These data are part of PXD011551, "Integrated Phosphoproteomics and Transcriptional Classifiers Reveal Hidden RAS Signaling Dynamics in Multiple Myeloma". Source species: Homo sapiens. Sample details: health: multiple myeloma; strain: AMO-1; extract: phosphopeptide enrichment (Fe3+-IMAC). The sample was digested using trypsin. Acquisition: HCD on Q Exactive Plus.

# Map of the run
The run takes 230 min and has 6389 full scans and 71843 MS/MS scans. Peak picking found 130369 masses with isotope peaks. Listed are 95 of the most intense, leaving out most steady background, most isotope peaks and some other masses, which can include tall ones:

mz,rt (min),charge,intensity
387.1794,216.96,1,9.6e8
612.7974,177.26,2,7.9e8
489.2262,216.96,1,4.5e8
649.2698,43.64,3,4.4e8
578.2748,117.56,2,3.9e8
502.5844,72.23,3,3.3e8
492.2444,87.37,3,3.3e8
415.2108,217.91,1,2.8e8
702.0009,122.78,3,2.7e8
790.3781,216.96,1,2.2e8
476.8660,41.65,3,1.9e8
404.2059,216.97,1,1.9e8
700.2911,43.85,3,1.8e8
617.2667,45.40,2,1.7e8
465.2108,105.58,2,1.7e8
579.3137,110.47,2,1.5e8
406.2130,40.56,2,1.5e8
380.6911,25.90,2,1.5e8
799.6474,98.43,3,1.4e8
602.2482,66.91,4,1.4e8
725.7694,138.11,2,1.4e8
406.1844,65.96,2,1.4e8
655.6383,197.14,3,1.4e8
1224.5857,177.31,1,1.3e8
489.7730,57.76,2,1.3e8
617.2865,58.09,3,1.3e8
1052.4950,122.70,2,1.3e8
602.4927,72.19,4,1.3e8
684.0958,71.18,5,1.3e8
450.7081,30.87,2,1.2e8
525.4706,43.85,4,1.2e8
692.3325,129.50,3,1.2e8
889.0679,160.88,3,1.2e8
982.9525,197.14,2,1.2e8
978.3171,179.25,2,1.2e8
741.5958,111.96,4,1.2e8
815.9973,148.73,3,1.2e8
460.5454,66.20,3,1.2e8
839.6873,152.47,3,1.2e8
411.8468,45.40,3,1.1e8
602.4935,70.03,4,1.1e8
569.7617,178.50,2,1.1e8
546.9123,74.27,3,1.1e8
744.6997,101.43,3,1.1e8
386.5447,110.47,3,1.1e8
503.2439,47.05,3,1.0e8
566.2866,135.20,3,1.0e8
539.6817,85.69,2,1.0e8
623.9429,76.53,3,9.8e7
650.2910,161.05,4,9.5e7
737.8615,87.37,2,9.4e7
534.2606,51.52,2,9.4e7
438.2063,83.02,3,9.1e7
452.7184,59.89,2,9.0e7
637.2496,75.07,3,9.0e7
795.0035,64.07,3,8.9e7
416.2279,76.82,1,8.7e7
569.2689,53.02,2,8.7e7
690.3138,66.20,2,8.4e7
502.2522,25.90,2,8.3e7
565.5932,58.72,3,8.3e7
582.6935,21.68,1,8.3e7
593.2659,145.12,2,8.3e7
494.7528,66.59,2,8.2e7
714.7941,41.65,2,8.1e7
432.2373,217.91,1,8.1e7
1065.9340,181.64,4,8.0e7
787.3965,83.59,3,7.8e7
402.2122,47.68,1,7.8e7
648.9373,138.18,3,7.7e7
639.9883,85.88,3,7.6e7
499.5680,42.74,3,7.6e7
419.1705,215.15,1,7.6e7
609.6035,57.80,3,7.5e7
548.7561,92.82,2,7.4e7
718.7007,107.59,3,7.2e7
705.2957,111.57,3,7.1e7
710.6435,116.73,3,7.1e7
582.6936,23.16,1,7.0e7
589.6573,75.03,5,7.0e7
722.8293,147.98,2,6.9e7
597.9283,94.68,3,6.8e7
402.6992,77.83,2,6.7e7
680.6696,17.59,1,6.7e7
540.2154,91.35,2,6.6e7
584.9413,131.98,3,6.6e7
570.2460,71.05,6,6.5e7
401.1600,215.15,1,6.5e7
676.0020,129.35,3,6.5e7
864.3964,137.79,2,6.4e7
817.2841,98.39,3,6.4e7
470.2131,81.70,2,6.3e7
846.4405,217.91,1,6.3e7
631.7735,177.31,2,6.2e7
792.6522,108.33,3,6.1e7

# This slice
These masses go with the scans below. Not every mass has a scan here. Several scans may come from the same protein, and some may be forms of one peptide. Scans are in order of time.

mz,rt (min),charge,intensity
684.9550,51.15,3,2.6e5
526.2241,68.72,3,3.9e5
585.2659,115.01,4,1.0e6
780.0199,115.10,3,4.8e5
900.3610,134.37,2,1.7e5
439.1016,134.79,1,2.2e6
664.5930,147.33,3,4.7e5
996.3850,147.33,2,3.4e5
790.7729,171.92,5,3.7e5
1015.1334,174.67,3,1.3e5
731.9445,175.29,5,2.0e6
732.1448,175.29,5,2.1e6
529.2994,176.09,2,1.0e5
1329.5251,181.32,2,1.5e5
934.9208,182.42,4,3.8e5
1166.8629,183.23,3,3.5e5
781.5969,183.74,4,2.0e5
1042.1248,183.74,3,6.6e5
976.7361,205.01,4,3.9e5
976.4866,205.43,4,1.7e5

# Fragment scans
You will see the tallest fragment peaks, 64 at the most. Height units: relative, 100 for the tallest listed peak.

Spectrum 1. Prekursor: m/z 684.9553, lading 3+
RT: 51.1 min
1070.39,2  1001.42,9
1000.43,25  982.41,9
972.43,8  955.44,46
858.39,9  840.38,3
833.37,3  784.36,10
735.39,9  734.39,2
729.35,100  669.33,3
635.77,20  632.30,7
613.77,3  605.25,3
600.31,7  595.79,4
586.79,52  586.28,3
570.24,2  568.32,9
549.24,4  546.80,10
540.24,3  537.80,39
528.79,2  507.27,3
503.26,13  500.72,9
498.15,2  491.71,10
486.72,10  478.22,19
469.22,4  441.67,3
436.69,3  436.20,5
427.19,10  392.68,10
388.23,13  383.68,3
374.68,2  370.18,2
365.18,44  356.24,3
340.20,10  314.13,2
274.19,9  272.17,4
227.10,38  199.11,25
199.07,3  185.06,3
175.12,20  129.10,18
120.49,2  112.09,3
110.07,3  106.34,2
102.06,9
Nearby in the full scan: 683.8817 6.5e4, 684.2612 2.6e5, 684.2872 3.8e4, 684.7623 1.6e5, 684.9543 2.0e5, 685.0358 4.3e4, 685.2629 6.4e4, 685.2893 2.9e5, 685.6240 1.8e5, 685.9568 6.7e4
Putative peptide: RKAEDS(ph)DSEPEPEDNVR
Match probability: 98%
Competing matches: -
Labelled peaks:
ion	m/z
y1	175.12
y2	274.19
y3	388.23
y4	503.26
y5	632.30
y6	729.35
y6^2	365.18
y7	858.39
y8	955.44
y8^2	478.22
b3	356.24
b5	600.31
b7^2	441.67
y7-H2O	840.38
y8-H2O^2	469.22
b6-H3PO4	669.33
b7-H3PO4	784.36
b7-H3PO4^2	392.68
b8-H3PO4^2	436.20
b9-H3PO4	1000.43
b9-H3PO4^2	500.72
b10-H3PO4^2	549.24
b11-H3PO4^2	613.77
internal EP-CO	199.11
internal EP	227.10
internal SEP	314.13
imm(E)	102.06
imm(R-NH3)	112.09

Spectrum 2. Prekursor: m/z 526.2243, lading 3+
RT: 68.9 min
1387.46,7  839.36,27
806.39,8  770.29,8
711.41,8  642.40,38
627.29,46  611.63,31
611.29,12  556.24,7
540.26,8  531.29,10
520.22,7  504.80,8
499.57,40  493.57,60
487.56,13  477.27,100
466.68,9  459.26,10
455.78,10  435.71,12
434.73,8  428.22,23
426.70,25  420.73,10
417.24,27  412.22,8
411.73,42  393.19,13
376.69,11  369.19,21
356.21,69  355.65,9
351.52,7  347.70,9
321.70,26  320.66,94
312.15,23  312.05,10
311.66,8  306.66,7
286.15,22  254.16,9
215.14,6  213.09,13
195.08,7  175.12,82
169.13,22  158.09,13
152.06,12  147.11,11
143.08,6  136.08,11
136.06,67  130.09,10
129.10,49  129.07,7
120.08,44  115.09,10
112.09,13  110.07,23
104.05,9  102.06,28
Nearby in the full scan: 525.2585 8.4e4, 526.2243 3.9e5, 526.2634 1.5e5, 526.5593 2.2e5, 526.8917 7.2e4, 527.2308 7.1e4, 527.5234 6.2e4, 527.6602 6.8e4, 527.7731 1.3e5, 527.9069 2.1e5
Putative peptide: ERERS(ph)PDSFSMR
Match probability: 99%
Competing matches: -
Labelled peaks:
ion	m/z
y1	175.12
y3	393.19
y4	540.26
y5	627.29
y7	839.36
b2	286.15
y1-NH3	158.09
b5-H3PO4^2	320.66
b6-H3PO4^2	369.19
b7-H3PO4^2	426.70
b7-H2O^2	466.68
a1	102.06
precursor-H3PO4^3	493.57
precursor-H2O^3	520.22
imm(M)	104.05
imm(R-NH3)	112.09
imm(F)	120.08

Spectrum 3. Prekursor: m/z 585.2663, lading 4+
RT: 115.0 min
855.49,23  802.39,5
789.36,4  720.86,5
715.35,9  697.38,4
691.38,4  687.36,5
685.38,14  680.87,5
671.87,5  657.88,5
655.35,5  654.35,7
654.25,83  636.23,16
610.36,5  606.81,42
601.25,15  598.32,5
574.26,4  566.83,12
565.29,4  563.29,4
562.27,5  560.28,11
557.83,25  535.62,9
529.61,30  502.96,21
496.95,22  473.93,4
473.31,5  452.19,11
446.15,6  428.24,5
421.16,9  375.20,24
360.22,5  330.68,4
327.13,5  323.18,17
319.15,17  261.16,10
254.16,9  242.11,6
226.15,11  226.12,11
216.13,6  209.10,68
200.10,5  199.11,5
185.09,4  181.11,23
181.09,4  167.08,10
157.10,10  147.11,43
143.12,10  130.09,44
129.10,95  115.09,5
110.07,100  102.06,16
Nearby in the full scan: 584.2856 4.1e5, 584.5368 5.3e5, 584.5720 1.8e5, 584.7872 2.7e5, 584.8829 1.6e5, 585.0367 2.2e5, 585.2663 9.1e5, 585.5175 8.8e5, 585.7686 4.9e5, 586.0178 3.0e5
Putative peptide: HAQDSDPRS(ph)PTLGIART(ph)PMK
Match probability: 70%
Competing matches: HAQDSDPRSPT(ph)LGIART(ph)PMK, probability 20%
The site of the modification is ambiguous.
Labelled peaks for the first candidate:
ion	m/z
y1	147.11
y3	375.20
y14^3	562.27
b2	209.10
b4	452.19
b6	654.25
y1-H2O	129.10
y1-NH3	130.09
y6-H3PO4	685.38
y8-H3PO4	855.49
y8-H3PO4^2	428.24
b3-H2O	319.15
b6-H2O	636.23
a2	181.11
internal PT	199.11
internal AQ	200.10
internal PR	254.16
internal PRS(ph)	421.16
internal QDSD	446.15
imm(H)	110.07

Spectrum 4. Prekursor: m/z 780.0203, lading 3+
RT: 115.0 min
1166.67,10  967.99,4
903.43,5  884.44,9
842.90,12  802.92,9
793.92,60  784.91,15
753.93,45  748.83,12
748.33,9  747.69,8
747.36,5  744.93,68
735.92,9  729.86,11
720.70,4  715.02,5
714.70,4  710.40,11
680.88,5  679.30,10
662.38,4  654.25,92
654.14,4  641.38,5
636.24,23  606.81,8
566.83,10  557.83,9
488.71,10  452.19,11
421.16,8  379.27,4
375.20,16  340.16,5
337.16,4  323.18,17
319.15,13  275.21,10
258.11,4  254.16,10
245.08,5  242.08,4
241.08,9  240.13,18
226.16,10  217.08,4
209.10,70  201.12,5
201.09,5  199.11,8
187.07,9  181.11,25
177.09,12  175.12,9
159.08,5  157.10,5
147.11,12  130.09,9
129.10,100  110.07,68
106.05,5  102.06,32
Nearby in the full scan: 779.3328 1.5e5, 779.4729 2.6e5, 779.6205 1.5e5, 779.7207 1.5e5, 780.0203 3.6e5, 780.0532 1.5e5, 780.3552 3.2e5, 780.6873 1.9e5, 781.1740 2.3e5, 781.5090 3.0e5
Putative peptide: HAQDSDPRS(ph)PTLGIART(ph)PMK
Match probability: 55%
Competing matches: HAQDSDPRS(ph)PT(ph)LGIARTPMK, probability 35%
The site of the modification is ambiguous.
Labelled peaks for the first candidate:
ion	m/z
y1	147.11
y3	375.20
y14^2	842.90
b2	209.10
b3	337.16
b4	452.19
b6	654.25
y1-H2O	129.10
y1-NH3	130.09
y11-H3PO4	1166.67
y14-H3PO4^2	793.92
b3-H2O	319.15
b6-H2O	636.24
b9-H3PO4^2	488.71
a2	181.11
precursor-H3PO4^3	747.36
internal PT	199.11
internal PR	254.16
internal PRS(ph)	421.16
imm(H)	110.07
precursor-H3PO4^3 13C	747.69

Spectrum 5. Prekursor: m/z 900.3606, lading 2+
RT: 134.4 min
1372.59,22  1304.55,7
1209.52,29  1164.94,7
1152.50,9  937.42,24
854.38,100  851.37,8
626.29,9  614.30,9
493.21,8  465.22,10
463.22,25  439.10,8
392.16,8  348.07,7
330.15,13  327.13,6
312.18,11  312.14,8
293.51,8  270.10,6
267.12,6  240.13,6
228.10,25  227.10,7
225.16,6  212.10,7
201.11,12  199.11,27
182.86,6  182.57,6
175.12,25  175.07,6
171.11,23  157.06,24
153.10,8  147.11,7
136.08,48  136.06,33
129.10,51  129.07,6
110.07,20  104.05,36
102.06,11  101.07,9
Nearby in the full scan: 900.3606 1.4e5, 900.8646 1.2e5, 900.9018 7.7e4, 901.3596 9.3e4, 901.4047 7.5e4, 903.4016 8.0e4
Putative peptide: TPMYGSQT(ph)PMYGSGSR
Match probability: 95%
Competing matches: -
Labelled peaks:
ion	m/z
y1	175.12
y5	463.22
y6	626.29
y8	854.38
b2	199.11
b3	330.15
b4	493.21
y9-H3PO4	937.42
y11-H3PO4	1152.50
y12-H3PO4	1209.52
y13-H3PO4	1372.59
b3-H2O	312.14
a2	171.11
a4	465.22
precursor-H3PO4^2	851.37
internal PMY	392.16
imm(Q)	101.07
imm(M)	104.05
imm(Y)	136.08

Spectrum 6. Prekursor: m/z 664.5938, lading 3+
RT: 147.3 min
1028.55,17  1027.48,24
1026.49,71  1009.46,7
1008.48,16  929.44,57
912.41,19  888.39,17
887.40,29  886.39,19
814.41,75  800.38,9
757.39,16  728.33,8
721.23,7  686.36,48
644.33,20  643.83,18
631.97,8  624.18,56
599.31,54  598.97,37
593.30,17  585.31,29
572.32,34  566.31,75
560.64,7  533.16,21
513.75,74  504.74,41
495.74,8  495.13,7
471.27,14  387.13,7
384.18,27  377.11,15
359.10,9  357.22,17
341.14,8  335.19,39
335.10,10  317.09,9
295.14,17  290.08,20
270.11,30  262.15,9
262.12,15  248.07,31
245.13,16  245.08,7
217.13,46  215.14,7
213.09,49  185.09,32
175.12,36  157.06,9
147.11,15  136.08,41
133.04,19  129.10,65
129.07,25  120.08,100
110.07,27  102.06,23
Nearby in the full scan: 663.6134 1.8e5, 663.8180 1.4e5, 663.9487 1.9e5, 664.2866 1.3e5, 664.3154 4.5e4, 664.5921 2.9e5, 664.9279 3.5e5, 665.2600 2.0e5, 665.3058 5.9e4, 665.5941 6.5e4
Putative peptide: C(cam)SSC(cam)EPFPDGATNNLS(ph)R
Match probability: 98%
Competing matches: -
Labelled peaks:
ion	m/z
y1	175.12
b2	248.07
b3	335.10
b4	495.13
b5	624.18
b6	721.23
y3-H3PO4	357.22
y4-H3PO4	471.27
y5-H3PO4	585.31
y6-H3PO4	686.36
y7-H3PO4	757.39
y8-H3PO4	814.41
y9-H3PO4	929.44
y10-H3PO4	1026.49
y10-H3PO4^2	513.75
b3-H2O	317.09
a1	133.04
internal PDG	270.11
internal PDGA	341.14
internal SC(cam)E-H2O	359.10
internal SC(cam)E	377.11
internal C(cam)EP	387.13
imm(E)	102.06
imm(F)	120.08

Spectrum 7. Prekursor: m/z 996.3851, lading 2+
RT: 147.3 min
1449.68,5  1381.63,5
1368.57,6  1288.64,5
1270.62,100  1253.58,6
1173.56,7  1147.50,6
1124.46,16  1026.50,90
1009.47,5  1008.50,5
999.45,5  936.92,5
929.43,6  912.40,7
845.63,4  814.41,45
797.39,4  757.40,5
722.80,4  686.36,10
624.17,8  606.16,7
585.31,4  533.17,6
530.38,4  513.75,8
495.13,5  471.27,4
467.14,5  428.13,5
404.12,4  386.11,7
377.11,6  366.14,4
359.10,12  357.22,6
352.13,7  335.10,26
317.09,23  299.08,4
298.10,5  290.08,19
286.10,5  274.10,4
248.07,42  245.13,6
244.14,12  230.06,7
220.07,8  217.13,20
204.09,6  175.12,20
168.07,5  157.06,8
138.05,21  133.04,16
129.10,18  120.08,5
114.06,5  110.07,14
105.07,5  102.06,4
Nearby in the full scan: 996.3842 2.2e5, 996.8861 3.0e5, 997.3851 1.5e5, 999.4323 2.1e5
Same neutral mass as scan 6, at another charge and at about the same time. Recurring here: that scan's b2, b3, b4, b5 and y1.
Putative peptide: C(cam)SSC(cam)EPFPDGATNNLS(ph)R
Match probability: 99%
Competing matches: -
Labelled peaks:
ion	m/z
y1	175.12
y8	912.40
y10	1124.46
y12	1368.57
b2	248.07
b3	335.10
b4	495.13
b5	624.17
y2-H3PO4	244.14
y3-H3PO4	357.22
y4-H3PO4	471.27
y5-H3PO4	585.31
y6-H3PO4	686.36
y7-H3PO4	757.40
y8-H3PO4	814.41
y9-H3PO4	929.43
y10-H3PO4	1026.50
y10-H3PO4^2	513.75
y11-H3PO4	1173.56
y12-H3PO4	1270.62
b2-H2O	230.06
b3-H2O	317.09
b5-H2O	606.16
a1	133.04
a2	220.07
internal PF-CO	217.13
internal PF	245.13
internal C(cam)E	290.08
internal SC(cam)E-H2O	359.10
internal SC(cam)E	377.11
imm(E)	102.06
imm(F)	120.08

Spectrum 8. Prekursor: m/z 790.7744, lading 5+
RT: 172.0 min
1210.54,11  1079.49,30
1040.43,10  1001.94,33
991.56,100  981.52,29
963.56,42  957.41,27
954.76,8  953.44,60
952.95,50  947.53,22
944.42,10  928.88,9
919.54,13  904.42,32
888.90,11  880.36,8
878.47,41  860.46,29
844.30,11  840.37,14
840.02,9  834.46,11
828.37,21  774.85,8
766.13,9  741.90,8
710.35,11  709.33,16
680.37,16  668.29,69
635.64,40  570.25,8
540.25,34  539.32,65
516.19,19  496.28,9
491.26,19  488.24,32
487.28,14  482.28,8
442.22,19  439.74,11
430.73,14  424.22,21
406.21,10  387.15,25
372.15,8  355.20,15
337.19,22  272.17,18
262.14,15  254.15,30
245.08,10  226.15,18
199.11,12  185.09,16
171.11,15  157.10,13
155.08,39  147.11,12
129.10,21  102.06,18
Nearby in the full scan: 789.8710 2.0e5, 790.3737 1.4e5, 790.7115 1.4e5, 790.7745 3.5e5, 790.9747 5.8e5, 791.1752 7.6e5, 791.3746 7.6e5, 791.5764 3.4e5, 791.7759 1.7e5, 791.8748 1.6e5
Putative peptide: TPPRDLPTIPGVTSPSSDEPPMEASQSHLRNS(ph)PEDK
Match probability: 65%
Competing matches: TPPRDLPTIPGVTSPSSDEPPMEASQS(ph)HLRNSPEDK, probability 15%; TPPRDLPTIPGVTSPSSDEPPMEAS(ph)QSHLRNSPEDK, probability 10%
The site of the modification is ambiguous.
Labelled peaks for the first candidate:
ion	m/z
y1	147.11
y2	262.14
y4	488.24
y13^2	774.85
y17^2	1001.94
y17^3	668.29
y22^3	840.02
y26^3	954.76
b2	199.11
b6	680.37
b8	878.47
b8^2	439.74
b9	991.56
b9^2	496.28
y1-H2O	129.10
y16-H3PO4^2	904.42
y17-H3PO4^2	952.95
y22-H3PO4^2	1210.54
b8-H2O	860.46
b8-H2O^2	430.73
b9-H2O^2	487.28
a2	171.11
a9	963.56
internal PGV	254.15
internal PGVT	355.20
internal PSSD	387.15
internal PSSDE	516.19
imm(E)	102.06

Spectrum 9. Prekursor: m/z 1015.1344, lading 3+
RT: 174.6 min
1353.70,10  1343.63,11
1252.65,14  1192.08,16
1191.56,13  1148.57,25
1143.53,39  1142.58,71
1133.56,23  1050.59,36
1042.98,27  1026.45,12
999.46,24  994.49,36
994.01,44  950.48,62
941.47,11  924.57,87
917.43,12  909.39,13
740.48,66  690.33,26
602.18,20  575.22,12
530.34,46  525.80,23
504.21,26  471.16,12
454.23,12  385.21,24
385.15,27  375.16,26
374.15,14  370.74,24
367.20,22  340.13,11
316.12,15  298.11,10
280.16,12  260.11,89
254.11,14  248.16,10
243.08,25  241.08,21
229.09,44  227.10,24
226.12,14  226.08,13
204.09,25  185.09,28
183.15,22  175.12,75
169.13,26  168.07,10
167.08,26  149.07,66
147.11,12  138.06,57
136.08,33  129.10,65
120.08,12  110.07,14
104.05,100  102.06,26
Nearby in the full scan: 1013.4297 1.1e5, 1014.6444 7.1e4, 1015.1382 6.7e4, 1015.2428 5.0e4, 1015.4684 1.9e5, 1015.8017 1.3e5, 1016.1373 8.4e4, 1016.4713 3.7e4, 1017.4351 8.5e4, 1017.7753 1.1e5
Putative peptide: MQNNSSPSISPNTSFTSDGS(ph)PSPLGGIKR
Match probability: 95%
Competing matches: -
Labelled peaks:
ion	m/z
y1	175.12
y5	530.34
y7	740.48
y7^2	370.74
y9	924.57
y11	1148.57
y19^2	999.46
y20^2	1042.98
y23^2	1191.56
b2	260.11
b3	374.15
b5	575.22
b11	1143.53
y11-H3PO4	1050.59
y11-H3PO4^2	525.80
y13-H3PO4	1252.65
y14-H3PO4	1353.70
y19-H3PO4^2	950.48
y20-H3PO4^2	994.01
y23-H3PO4^2	1142.58
y27-H3PO4^2	1343.63
b2-NH3	243.08
b4-NH3	471.16
internal SP-H2O	167.08
internal SP	185.09
internal NN	229.09
internal NNS-H2O	298.11
internal NNS	316.12
internal SPSI	385.21
imm(M)	104.05
imm(F)	120.08

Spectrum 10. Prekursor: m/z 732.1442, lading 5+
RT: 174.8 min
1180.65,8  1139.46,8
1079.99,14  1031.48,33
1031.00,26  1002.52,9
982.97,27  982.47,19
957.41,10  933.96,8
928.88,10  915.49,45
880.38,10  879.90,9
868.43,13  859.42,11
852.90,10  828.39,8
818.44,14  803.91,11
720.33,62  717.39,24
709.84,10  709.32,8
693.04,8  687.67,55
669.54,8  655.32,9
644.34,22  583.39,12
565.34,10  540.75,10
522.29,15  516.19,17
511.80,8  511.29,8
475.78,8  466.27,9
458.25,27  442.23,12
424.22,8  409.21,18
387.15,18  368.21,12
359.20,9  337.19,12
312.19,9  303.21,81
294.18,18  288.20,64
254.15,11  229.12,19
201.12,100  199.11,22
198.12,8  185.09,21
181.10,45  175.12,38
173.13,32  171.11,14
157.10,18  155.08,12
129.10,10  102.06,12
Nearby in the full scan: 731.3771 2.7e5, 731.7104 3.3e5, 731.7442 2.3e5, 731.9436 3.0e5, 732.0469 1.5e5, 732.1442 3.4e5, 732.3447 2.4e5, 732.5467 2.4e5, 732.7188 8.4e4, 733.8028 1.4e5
Putative peptide: DLPTIPGVTSPSSDEPPMEASQSHLRNS(ph)PEDKR isolated at M+2
Match probability: 60%
Competing matches: DLPTIPGVTSPSSDEPPMEASQS(ph)HLRNSPEDKR isolated at M+2, probability 20%; DLPTIPGVTSPSSDEPPMEAS(ph)QSHLRNSPEDKR isolated at M+2, probability 10%
The site of the modification is ambiguous.
Labelled peaks for the first candidate:
ion	m/z
y1	175.12
y2	303.21
y5	644.34
y11^2	709.84
y14^2	852.90
y18^2	1079.99
y18^3	720.33
b2	229.12
y14-H3PO4^2	803.91
y15-H3PO4^2	868.43
y16-H3PO4^2	933.96
y17-H3PO4^2	982.47
y18-H3PO4^2	1031.00
b4-H2O	409.21
b5-H2O	522.29
a2	201.12
internal PGV	254.15
internal LPT-H2O	294.18
internal LPT	312.19
internal PSSD	387.15
internal PGVTS	442.23
internal PTIPG	466.27
internal PSSDE	516.19
internal PTIPGV	565.34
imm(E)	102.06
y17-H3PO4^2 13C	982.97

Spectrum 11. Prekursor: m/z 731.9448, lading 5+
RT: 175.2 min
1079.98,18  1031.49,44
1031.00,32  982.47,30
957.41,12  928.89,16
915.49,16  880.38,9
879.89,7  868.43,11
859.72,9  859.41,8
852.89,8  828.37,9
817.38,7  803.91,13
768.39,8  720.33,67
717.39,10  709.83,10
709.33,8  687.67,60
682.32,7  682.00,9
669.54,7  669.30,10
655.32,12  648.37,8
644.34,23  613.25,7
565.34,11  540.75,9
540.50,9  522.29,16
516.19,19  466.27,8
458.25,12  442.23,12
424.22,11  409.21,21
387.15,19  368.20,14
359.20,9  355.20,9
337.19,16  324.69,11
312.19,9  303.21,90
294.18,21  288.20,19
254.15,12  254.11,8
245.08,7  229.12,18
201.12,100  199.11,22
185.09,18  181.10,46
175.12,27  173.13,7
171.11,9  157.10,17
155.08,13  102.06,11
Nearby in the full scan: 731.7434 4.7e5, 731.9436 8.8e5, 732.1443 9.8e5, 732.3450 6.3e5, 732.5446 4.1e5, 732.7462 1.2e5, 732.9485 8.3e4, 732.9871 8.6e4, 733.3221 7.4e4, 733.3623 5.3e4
Putative peptide: DLPTIPGVTSPSSDEPPMEASQSHLRNS(ph)PEDKR isolated at M+1
Match probability: 65%
Competing matches: DLPTIPGVTSPSSDEPPMEASQS(ph)HLRNSPEDKR isolated at M+1, probability 20%
The site of the modification is ambiguous.
Labelled peaks for the first candidate:
ion	m/z
y1	175.12
y2	303.21
y5	644.34
y11^2	709.83
y13^2	817.38
y14^2	852.89
y18^2	1079.98
y18^3	720.33
b2	229.12
y13-H3PO4^2	768.39
y14-H3PO4^2	803.91
y15-H3PO4^2	868.43
y17-H3PO4^2	982.47
y18-H3PO4^2	1031.00
b4-H2O	409.21
b5-H2O	522.29
a2	201.12
internal PG	155.08
internal GV	157.10
internal PT-CO	171.11
internal PT-H2O	181.10
internal SP	185.09
internal PT	199.11
internal DE	245.08
internal PGV	254.15
internal LPT-H2O	294.18
internal LPT	312.19
internal PGVT	355.20
internal PSSD	387.15
internal PGVTS	442.23
internal PTIPG	466.27
internal PSSDE	516.19
internal PTIPGV	565.34
internal PSSDEP	613.25
imm(E)	102.06

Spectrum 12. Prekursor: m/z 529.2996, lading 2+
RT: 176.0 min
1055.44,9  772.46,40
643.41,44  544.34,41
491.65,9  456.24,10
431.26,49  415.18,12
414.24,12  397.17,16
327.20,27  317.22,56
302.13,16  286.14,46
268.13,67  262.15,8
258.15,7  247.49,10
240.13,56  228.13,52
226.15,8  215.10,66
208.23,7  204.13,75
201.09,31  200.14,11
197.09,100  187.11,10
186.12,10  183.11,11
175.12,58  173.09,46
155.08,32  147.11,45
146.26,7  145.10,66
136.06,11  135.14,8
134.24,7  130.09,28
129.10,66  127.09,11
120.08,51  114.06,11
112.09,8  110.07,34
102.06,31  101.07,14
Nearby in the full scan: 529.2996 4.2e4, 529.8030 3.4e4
Putative peptide: (ac)-ATAEVLNIGK
Match probability: 99%
Competing matches: -
Labelled peaks:
ion	m/z
y1	147.11
y2	204.13
y3	317.22
y4	431.26
y5	544.34
y6	643.41
y7	772.46
b1	114.06
b2	215.10
b3	286.14
b4	415.18
y1-H2O	129.10
y1-NH3	130.09
y2-H2O	186.12
y4-NH3	414.24
b2-H2O	197.09
b3-H2O	268.13
b4-H2O	397.17
a2	187.11
a3	258.15
internal TA-CO	145.10
internal TA-H2O	155.08
internal TA	173.09
internal LN-CO	200.14
internal AE	201.09
internal LN	228.13
internal TAE	302.13
internal VLN	327.20
internal EVLN	456.24
imm(E)	102.06

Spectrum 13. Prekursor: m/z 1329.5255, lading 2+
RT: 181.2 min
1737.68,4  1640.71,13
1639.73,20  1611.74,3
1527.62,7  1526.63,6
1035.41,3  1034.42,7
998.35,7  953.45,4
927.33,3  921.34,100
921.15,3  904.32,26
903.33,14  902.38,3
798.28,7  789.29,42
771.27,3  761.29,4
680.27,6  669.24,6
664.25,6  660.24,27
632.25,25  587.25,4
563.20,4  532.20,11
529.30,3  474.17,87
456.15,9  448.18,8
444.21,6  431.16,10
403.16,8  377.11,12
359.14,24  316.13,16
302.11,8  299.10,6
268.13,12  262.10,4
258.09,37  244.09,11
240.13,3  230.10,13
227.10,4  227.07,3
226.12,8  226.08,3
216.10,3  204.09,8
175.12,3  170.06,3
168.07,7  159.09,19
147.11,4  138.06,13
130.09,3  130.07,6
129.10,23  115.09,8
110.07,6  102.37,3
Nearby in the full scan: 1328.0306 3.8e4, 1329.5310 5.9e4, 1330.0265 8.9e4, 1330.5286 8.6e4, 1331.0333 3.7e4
Putative peptide: IKEASPES(ph)EDEEEALPC(cam)TDWEN
Match probability: 75%
Competing matches: IKEAS(ph)PESEDEEEALPC(cam)TDWEN, probability 10%
The site of the modification is ambiguous.
Labelled peaks for the first candidate:
ion	m/z
y2	262.10
y3	448.18
y5	664.25
y7	921.34
y8	1034.42
b5	529.30
b15	1737.68
y2-H2O	244.09
y3-NH3	431.16
y7-H2O	903.33
y7-NH3	904.32
b9-H3PO4	953.45
b14-H3PO4	1526.63
b15-H3PO4	1639.73
internal PC(cam)T	359.14
internal C(cam)TD	377.11
internal TDW	403.16
internal PC(cam)TD	474.17
internal TDWE	532.20
internal PC(cam)TDW	660.24
internal PC(cam)TDWE	789.29
imm(W)	159.09
b14-H3PO4 13C	1527.62

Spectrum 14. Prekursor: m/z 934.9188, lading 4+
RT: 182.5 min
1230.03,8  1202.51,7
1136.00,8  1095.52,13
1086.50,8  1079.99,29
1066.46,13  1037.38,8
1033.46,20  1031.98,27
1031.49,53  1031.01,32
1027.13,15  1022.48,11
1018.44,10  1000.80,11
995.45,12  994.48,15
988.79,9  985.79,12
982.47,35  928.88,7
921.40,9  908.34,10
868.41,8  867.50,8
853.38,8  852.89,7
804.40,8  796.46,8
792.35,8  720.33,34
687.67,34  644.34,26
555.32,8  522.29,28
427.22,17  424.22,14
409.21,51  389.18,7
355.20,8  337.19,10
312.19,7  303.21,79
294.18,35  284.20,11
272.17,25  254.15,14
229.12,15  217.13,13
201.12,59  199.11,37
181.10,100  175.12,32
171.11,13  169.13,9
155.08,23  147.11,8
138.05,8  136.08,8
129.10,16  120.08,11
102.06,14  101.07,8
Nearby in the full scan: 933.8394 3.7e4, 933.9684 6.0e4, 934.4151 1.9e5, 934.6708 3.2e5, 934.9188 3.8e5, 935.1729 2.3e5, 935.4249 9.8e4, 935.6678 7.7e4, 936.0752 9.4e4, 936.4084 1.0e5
Putative peptide: DLPTIPGVTS(ph)PSSDEPPMEASQSHLRNS(ph)PEDKR isolated at M+2
Match probability: 40%
Competing matches: DLPTIPGVTS(ph)PSSDEPPMEASQS(ph)HLRNSPEDKR isolated at M+2, probability 10%; DLPTIPGVTSPS(ph)SDEPPMEASQSHLRNS(ph)PEDKR isolated at M+2, probability 10%; DLPTIPGVTS(ph)PSSDEPPMEAS(ph)QSHLRNSPEDKR isolated at M+2, probability 10%
The site of the modification is ambiguous.
Labelled peaks for the first candidate:
ion	m/z
y1	175.12
y2	303.21
y5	644.34
y14^2	852.89
y18^2	1079.99
y18^3	720.33
b2	229.12
b4	427.22
y17-H3PO4^2	982.47
y18-H3PO4^2	1031.01
y19-H3PO4^2	1095.52
y19-NH3^2	1136.00
b4-H2O	409.21
b5-H2O	522.29
a2	201.12
internal PGV	254.15
internal LPT-H2O	294.18
internal LPT	312.19
internal PGVT	355.20
imm(Q)	101.07
imm(E)	102.06

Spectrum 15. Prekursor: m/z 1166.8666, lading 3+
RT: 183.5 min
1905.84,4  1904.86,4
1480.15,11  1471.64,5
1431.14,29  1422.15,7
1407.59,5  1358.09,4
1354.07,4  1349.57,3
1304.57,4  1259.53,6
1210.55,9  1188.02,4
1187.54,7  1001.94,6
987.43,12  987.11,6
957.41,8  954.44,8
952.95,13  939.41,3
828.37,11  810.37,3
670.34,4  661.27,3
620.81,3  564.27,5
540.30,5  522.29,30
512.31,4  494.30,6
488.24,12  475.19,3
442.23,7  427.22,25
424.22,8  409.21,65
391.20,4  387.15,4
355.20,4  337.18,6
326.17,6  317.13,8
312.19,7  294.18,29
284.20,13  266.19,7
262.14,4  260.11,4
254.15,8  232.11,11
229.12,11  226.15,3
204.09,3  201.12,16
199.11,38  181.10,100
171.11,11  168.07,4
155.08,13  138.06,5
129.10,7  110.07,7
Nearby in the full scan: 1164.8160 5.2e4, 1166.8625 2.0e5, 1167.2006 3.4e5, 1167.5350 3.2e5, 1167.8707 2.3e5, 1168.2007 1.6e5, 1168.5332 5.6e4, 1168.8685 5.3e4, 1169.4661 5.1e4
Putative peptide: DLPTIPGVTSPSSDEPPMEASQSHLRNS(ph)PEDK
Match probability: 70%
Competing matches: DLPTIPGVTSPSSDEPPMEASQS(ph)HLRNSPEDK, probability 15%; DLPTIPGVTSPSSDEPPMEAS(ph)QSHLRNSPEDK, probability 5%
The site of the modification is ambiguous.
Labelled peaks for the first candidate:
ion	m/z
y2	262.14
y4	488.24
y17^2	1001.94
y22^2	1259.53
y27^2	1480.15
b2	229.12
b3	326.17
b4	427.22
b5	540.30
y1-H2O	129.10
y17-H3PO4^2	952.95
y22-H3PO4^2	1210.55
y27-NH3^2	1471.64
b4-H2O	409.21
b5-H2O	522.29
a2	201.12
a5	512.31
internal PGV	254.15
internal LPT-H2O	294.18
internal LPT	312.19
internal PGVT	355.20
internal PSSD	387.15
internal PGVTS	442.23
imm(H)	110.07

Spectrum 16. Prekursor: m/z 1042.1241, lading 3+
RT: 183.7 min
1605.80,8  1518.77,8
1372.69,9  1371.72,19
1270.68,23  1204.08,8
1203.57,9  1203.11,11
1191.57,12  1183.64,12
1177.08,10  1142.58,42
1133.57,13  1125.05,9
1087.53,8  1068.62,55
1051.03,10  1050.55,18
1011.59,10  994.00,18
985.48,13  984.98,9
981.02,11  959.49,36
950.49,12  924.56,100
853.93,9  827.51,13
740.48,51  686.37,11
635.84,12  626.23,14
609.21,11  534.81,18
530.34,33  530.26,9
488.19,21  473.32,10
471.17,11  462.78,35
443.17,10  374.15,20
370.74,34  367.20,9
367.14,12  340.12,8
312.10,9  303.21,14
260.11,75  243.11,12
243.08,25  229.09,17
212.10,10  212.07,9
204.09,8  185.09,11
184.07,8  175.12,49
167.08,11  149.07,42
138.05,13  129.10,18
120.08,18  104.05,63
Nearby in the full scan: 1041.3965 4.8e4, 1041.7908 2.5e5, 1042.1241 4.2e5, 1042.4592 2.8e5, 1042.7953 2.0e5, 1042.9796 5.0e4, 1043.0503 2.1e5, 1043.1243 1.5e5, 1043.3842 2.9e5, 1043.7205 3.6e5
Putative peptide: MQNNSS(ph)PSIS(ph)PNTSFTSDGSPSPLGGIKR isolated at M+1
Match probability: 90%
Competing matches: MQNNS(ph)SPSIS(ph)PNTSFTSDGSPSPLGGIKR isolated at M+1, probability 10%
The site of the modification is ambiguous.
Labelled peaks for the first candidate:
ion	m/z
y1	175.12
y2	303.21
y4	473.32
y5	530.34
y7	740.48
y7^2	370.74
y8	827.51
y9	924.56
y9^2	462.78
y10	1011.59
y11	1068.62
y11^2	534.81
y12	1183.64
y13	1270.68
y13^2	635.84
y14	1371.72
y14^2	686.37
y17^2	853.93
y19^2	959.49
y23^2	1191.57
b2	260.11
b3	374.15
b4	488.19
y19-H2O^2	950.49
y20-H3PO4^2	994.00
y21-H3PO4^2	1050.55
y23-H3PO4^2	1142.58
b2-NH3	243.08
b4-NH3	471.17
internal PS-H2O	167.08
internal PS	185.09
internal PN	212.10
internal NN	229.09
internal QN	243.11
imm(M)	104.05
imm(F)	120.08

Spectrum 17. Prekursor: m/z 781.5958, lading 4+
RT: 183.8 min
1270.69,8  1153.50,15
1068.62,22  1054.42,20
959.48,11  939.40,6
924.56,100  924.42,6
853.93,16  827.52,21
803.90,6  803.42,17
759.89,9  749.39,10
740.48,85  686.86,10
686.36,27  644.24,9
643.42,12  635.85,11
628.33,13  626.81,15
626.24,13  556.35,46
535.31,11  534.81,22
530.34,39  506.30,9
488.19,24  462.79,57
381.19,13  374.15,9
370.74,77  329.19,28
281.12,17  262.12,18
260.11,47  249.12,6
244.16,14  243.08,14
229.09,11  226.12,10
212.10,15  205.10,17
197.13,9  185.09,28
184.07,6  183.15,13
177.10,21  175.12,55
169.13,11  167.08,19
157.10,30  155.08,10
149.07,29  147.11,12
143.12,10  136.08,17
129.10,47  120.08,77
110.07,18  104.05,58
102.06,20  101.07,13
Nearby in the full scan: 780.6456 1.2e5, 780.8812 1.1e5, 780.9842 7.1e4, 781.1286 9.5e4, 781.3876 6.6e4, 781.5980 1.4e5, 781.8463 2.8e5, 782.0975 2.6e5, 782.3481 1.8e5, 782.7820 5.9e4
Relative to scan 9, this peptide measures about 79.97 Da heavier. Recurring here: that scan's b2, b3, y1, y5, y7, y7^2 and y9.
Putative peptide: MQNNSS(ph)PSIS(ph)PNTSFTSDGSPSPLGGIKR
Match probability: 60%
Competing matches: MQNNSS(ph)PS(ph)ISPNTSFTSDGSPSPLGGIKR, probability 15%; MQNNSSPS(ph)IS(ph)PNTSFTSDGSPSPLGGIKR, probability 10%; MQNNS(ph)SPSIS(ph)PNTSFTSDGSPSPLGGIKR, probability 10%
The site of the modification is ambiguous.
Labelled peaks for the first candidate:
ion	m/z
y1	175.12
y5	530.34
y6	643.42
y7	740.48
y7^2	370.74
y8	827.52
y9	924.56
y9^2	462.79
y10^2	506.30
y11	1068.62
y11^2	534.81
y13	1270.69
y13^2	635.85
y14^2	686.36
y15^2	759.89
y16^2	803.42
y17^2	853.93
y19^2	959.48
b2	260.11
b3	374.15
b4	488.19
b2-NH3	243.08
b6-H3PO4	644.24
internal PS-CO	157.10
internal PS-H2O	167.08
internal PS	185.09
internal PN	212.10
internal NN	229.09
internal FT	249.12
imm(Q)	101.07
imm(M)	104.05
imm(F)	120.08

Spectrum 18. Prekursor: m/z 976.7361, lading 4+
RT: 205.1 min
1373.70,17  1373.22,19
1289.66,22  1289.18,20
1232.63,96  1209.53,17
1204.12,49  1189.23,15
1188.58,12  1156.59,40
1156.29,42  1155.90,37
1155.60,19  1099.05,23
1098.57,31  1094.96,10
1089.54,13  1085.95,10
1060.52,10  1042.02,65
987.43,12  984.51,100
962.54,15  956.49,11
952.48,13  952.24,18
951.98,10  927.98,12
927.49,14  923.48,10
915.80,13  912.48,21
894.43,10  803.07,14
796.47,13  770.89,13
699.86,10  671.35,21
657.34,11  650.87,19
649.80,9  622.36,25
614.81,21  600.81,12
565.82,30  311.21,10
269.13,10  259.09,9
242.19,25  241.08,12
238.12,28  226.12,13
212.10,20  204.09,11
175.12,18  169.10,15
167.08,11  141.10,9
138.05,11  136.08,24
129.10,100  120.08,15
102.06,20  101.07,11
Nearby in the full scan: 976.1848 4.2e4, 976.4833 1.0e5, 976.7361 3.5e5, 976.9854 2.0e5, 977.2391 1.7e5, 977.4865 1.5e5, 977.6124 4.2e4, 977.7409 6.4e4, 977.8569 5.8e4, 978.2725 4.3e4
Putative peptide: LKS(ph)ISREPS(ph)PALGPNLDGSGLLPRPIFYC(cam)SFPTR isolated at M+1
Match probability: 60%
Competing matches: LKSIS(ph)REPS(ph)PALGPNLDGSGLLPRPIFYC(cam)SFPTR isolated at M+1, probability 30%
The site of the modification is ambiguous.
Labelled peaks for the first candidate:
ion	m/z
y1	175.12
y12^2	770.89
y15^2	912.48
y17^2	984.51
y18^2	1042.02
y19^2	1098.57
y20^2	1155.60
y21^2	1204.12
y21^3	803.07
y22^2	1232.63
y23^2	1289.18
y25^2	1373.22
y25^3	915.80
b2	242.19
b7	894.43
y19-H2O^2	1089.54
b3-H3PO4	311.21
b7-H3PO4	796.47
b9-H3PO4	1060.52
b11-H3PO4^2	614.81
b12-H3PO4^2	671.35
b13-H3PO4^2	699.86
precursor-H3PO4^4	951.98
internal PA-CO	141.10
internal PA	169.10
internal PN	212.10
internal GPN	269.13
imm(E)	102.06
imm(F)	120.08
imm(Y)	136.08

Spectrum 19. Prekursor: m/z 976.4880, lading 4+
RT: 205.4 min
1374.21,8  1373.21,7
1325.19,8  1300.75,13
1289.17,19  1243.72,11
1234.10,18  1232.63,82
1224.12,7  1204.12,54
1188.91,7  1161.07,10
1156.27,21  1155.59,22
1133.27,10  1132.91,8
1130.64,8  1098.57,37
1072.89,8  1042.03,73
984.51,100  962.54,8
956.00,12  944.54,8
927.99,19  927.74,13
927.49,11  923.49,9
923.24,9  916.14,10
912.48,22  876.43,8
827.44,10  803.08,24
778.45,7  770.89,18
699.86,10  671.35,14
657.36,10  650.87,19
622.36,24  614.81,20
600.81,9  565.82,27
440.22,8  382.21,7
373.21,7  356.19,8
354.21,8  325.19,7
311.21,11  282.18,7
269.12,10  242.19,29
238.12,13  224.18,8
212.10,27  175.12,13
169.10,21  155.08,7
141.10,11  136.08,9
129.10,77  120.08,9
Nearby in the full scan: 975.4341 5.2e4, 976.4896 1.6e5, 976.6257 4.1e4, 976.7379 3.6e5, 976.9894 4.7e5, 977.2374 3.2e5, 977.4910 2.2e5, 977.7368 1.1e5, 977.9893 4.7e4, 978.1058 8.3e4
Putative peptide: LKS(ph)ISREPS(ph)PALGPNLDGSGLLPRPIFYC(cam)SFPTR
Match probability: 40%
Competing matches: LKS(ph)IS(ph)REPSPALGPNLDGSGLLPRPIFYC(cam)SFPTR, probability 30%; LKSIS(ph)REPS(ph)PALGPNLDGSGLLPRPIFYC(cam)SFPTR, probability 20%
The site of the modification is ambiguous.
Labelled peaks for the first candidate:
ion	m/z
y1	175.12
y3	373.21
y12^2	770.89
y13^2	827.44
y15^2	912.48
y16^2	956.00
y17^2	984.51
y18^2	1042.03
y19^2	1098.57
y20^2	1155.59
y21^2	1204.12
y21^3	803.08
y22^2	1232.63
y23^2	1289.17
y25^2	1373.21
b2	242.19
y3-NH3	356.19
y22-NH3^2	1224.12
b2-H2O	224.18
b3-H3PO4	311.21
b7-H2O	876.43
b11-H3PO4^2	614.81
b12-H3PO4^2	671.35
b13-H3PO4^2	699.86
internal PA-CO	141.10
internal GP	155.08
internal PA	169.10
internal PN	212.10
internal GPN	269.12
internal PAL	282.18
internal PNL	325.19
internal LGPN	382.21
internal PNLD	440.22
imm(F)	120.08
imm(Y)	136.08

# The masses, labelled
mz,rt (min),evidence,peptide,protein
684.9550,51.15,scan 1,RKAEDS(ph)DSEPEPEDNVR,XRN2
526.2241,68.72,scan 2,ERERS(ph)PDSFSMR,RPGR
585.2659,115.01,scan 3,HAQDSDPRS(ph)PTLGIART(ph)PMK (site uncertain),CDCA3
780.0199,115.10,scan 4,HAQDSDPRS(ph)PTLGIART(ph)PMK (site uncertain),CDCA3
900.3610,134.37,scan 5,TPMYGSQT(ph)PMYGSGSR,SUPT5H
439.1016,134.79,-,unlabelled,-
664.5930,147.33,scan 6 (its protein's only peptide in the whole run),C(cam)SSC(cam)EPFPDGATNNLS(ph)R,BCL10 (rests on one peptide)
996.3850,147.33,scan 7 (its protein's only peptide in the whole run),C(cam)SSC(cam)EPFPDGATNNLS(ph)R,BCL10 (rests on one peptide)
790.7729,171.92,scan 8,TPPRDLPTIPGVTSPSSDEPPMEASQSHLRNS(ph)PEDK (site uncertain),EIF4EBP1
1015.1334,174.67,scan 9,MQNNSSPSISPNTSFTSDGS(ph)PSPLGGIKR,XRN2
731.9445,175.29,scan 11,DLPTIPGVTSPSSDEPPMEASQSHLRNS(ph)PEDKR isolated at M+1 (site uncertain),EIF4EBP1
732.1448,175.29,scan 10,DLPTIPGVTSPSSDEPPMEASQSHLRNS(ph)PEDKR isolated at M+2 (site uncertain),EIF4EBP1
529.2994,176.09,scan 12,(ac)-ATAEVLNIGK,PAICS
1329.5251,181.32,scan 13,IKEASPES(ph)EDEEEALPC(cam)TDWEN (site uncertain),JMY
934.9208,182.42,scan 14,DLPTIPGVTS(ph)PSSDEPPMEASQSHLRNS(ph)PEDKR isolated at M+2 (only a guess),"EIF4EBP1, if the peptide is right"
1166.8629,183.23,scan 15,DLPTIPGVTSPSSDEPPMEASQSHLRNS(ph)PEDK (site uncertain),EIF4EBP1
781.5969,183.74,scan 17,MQNNSS(ph)PSIS(ph)PNTSFTSDGSPSPLGGIKR (site uncertain),XRN2
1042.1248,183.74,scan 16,MQNNSS(ph)PSIS(ph)PNTSFTSDGSPSPLGGIKR isolated at M+1 (site uncertain),XRN2
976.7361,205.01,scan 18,LKS(ph)ISREPS(ph)PALGPNLDGSGLLPRPIFYC(cam)SFPTR isolated at M+1 (site uncertain),TRIM56
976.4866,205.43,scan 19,LKS(ph)ISREPS(ph)PALGPNLDGSGLLPRPIFYC(cam)SFPTR (site uncertain),TRIM56

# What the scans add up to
- Scans 1, 9, 16 and 17: 2 peptides of 5'-3' exoribonuclease 2 (XRN2, Q9H0D6). These scans cover residues 466-510 of its 950 residues.
- Scans 8, 10, 11 and 15: 3 peptides of Eukaryotic translation initiation factor 4E-binding protein 1 (EIF4EBP1, Q13541). These scans cover residues 70-106 of its 118 residues. Scan 14 may belong here too.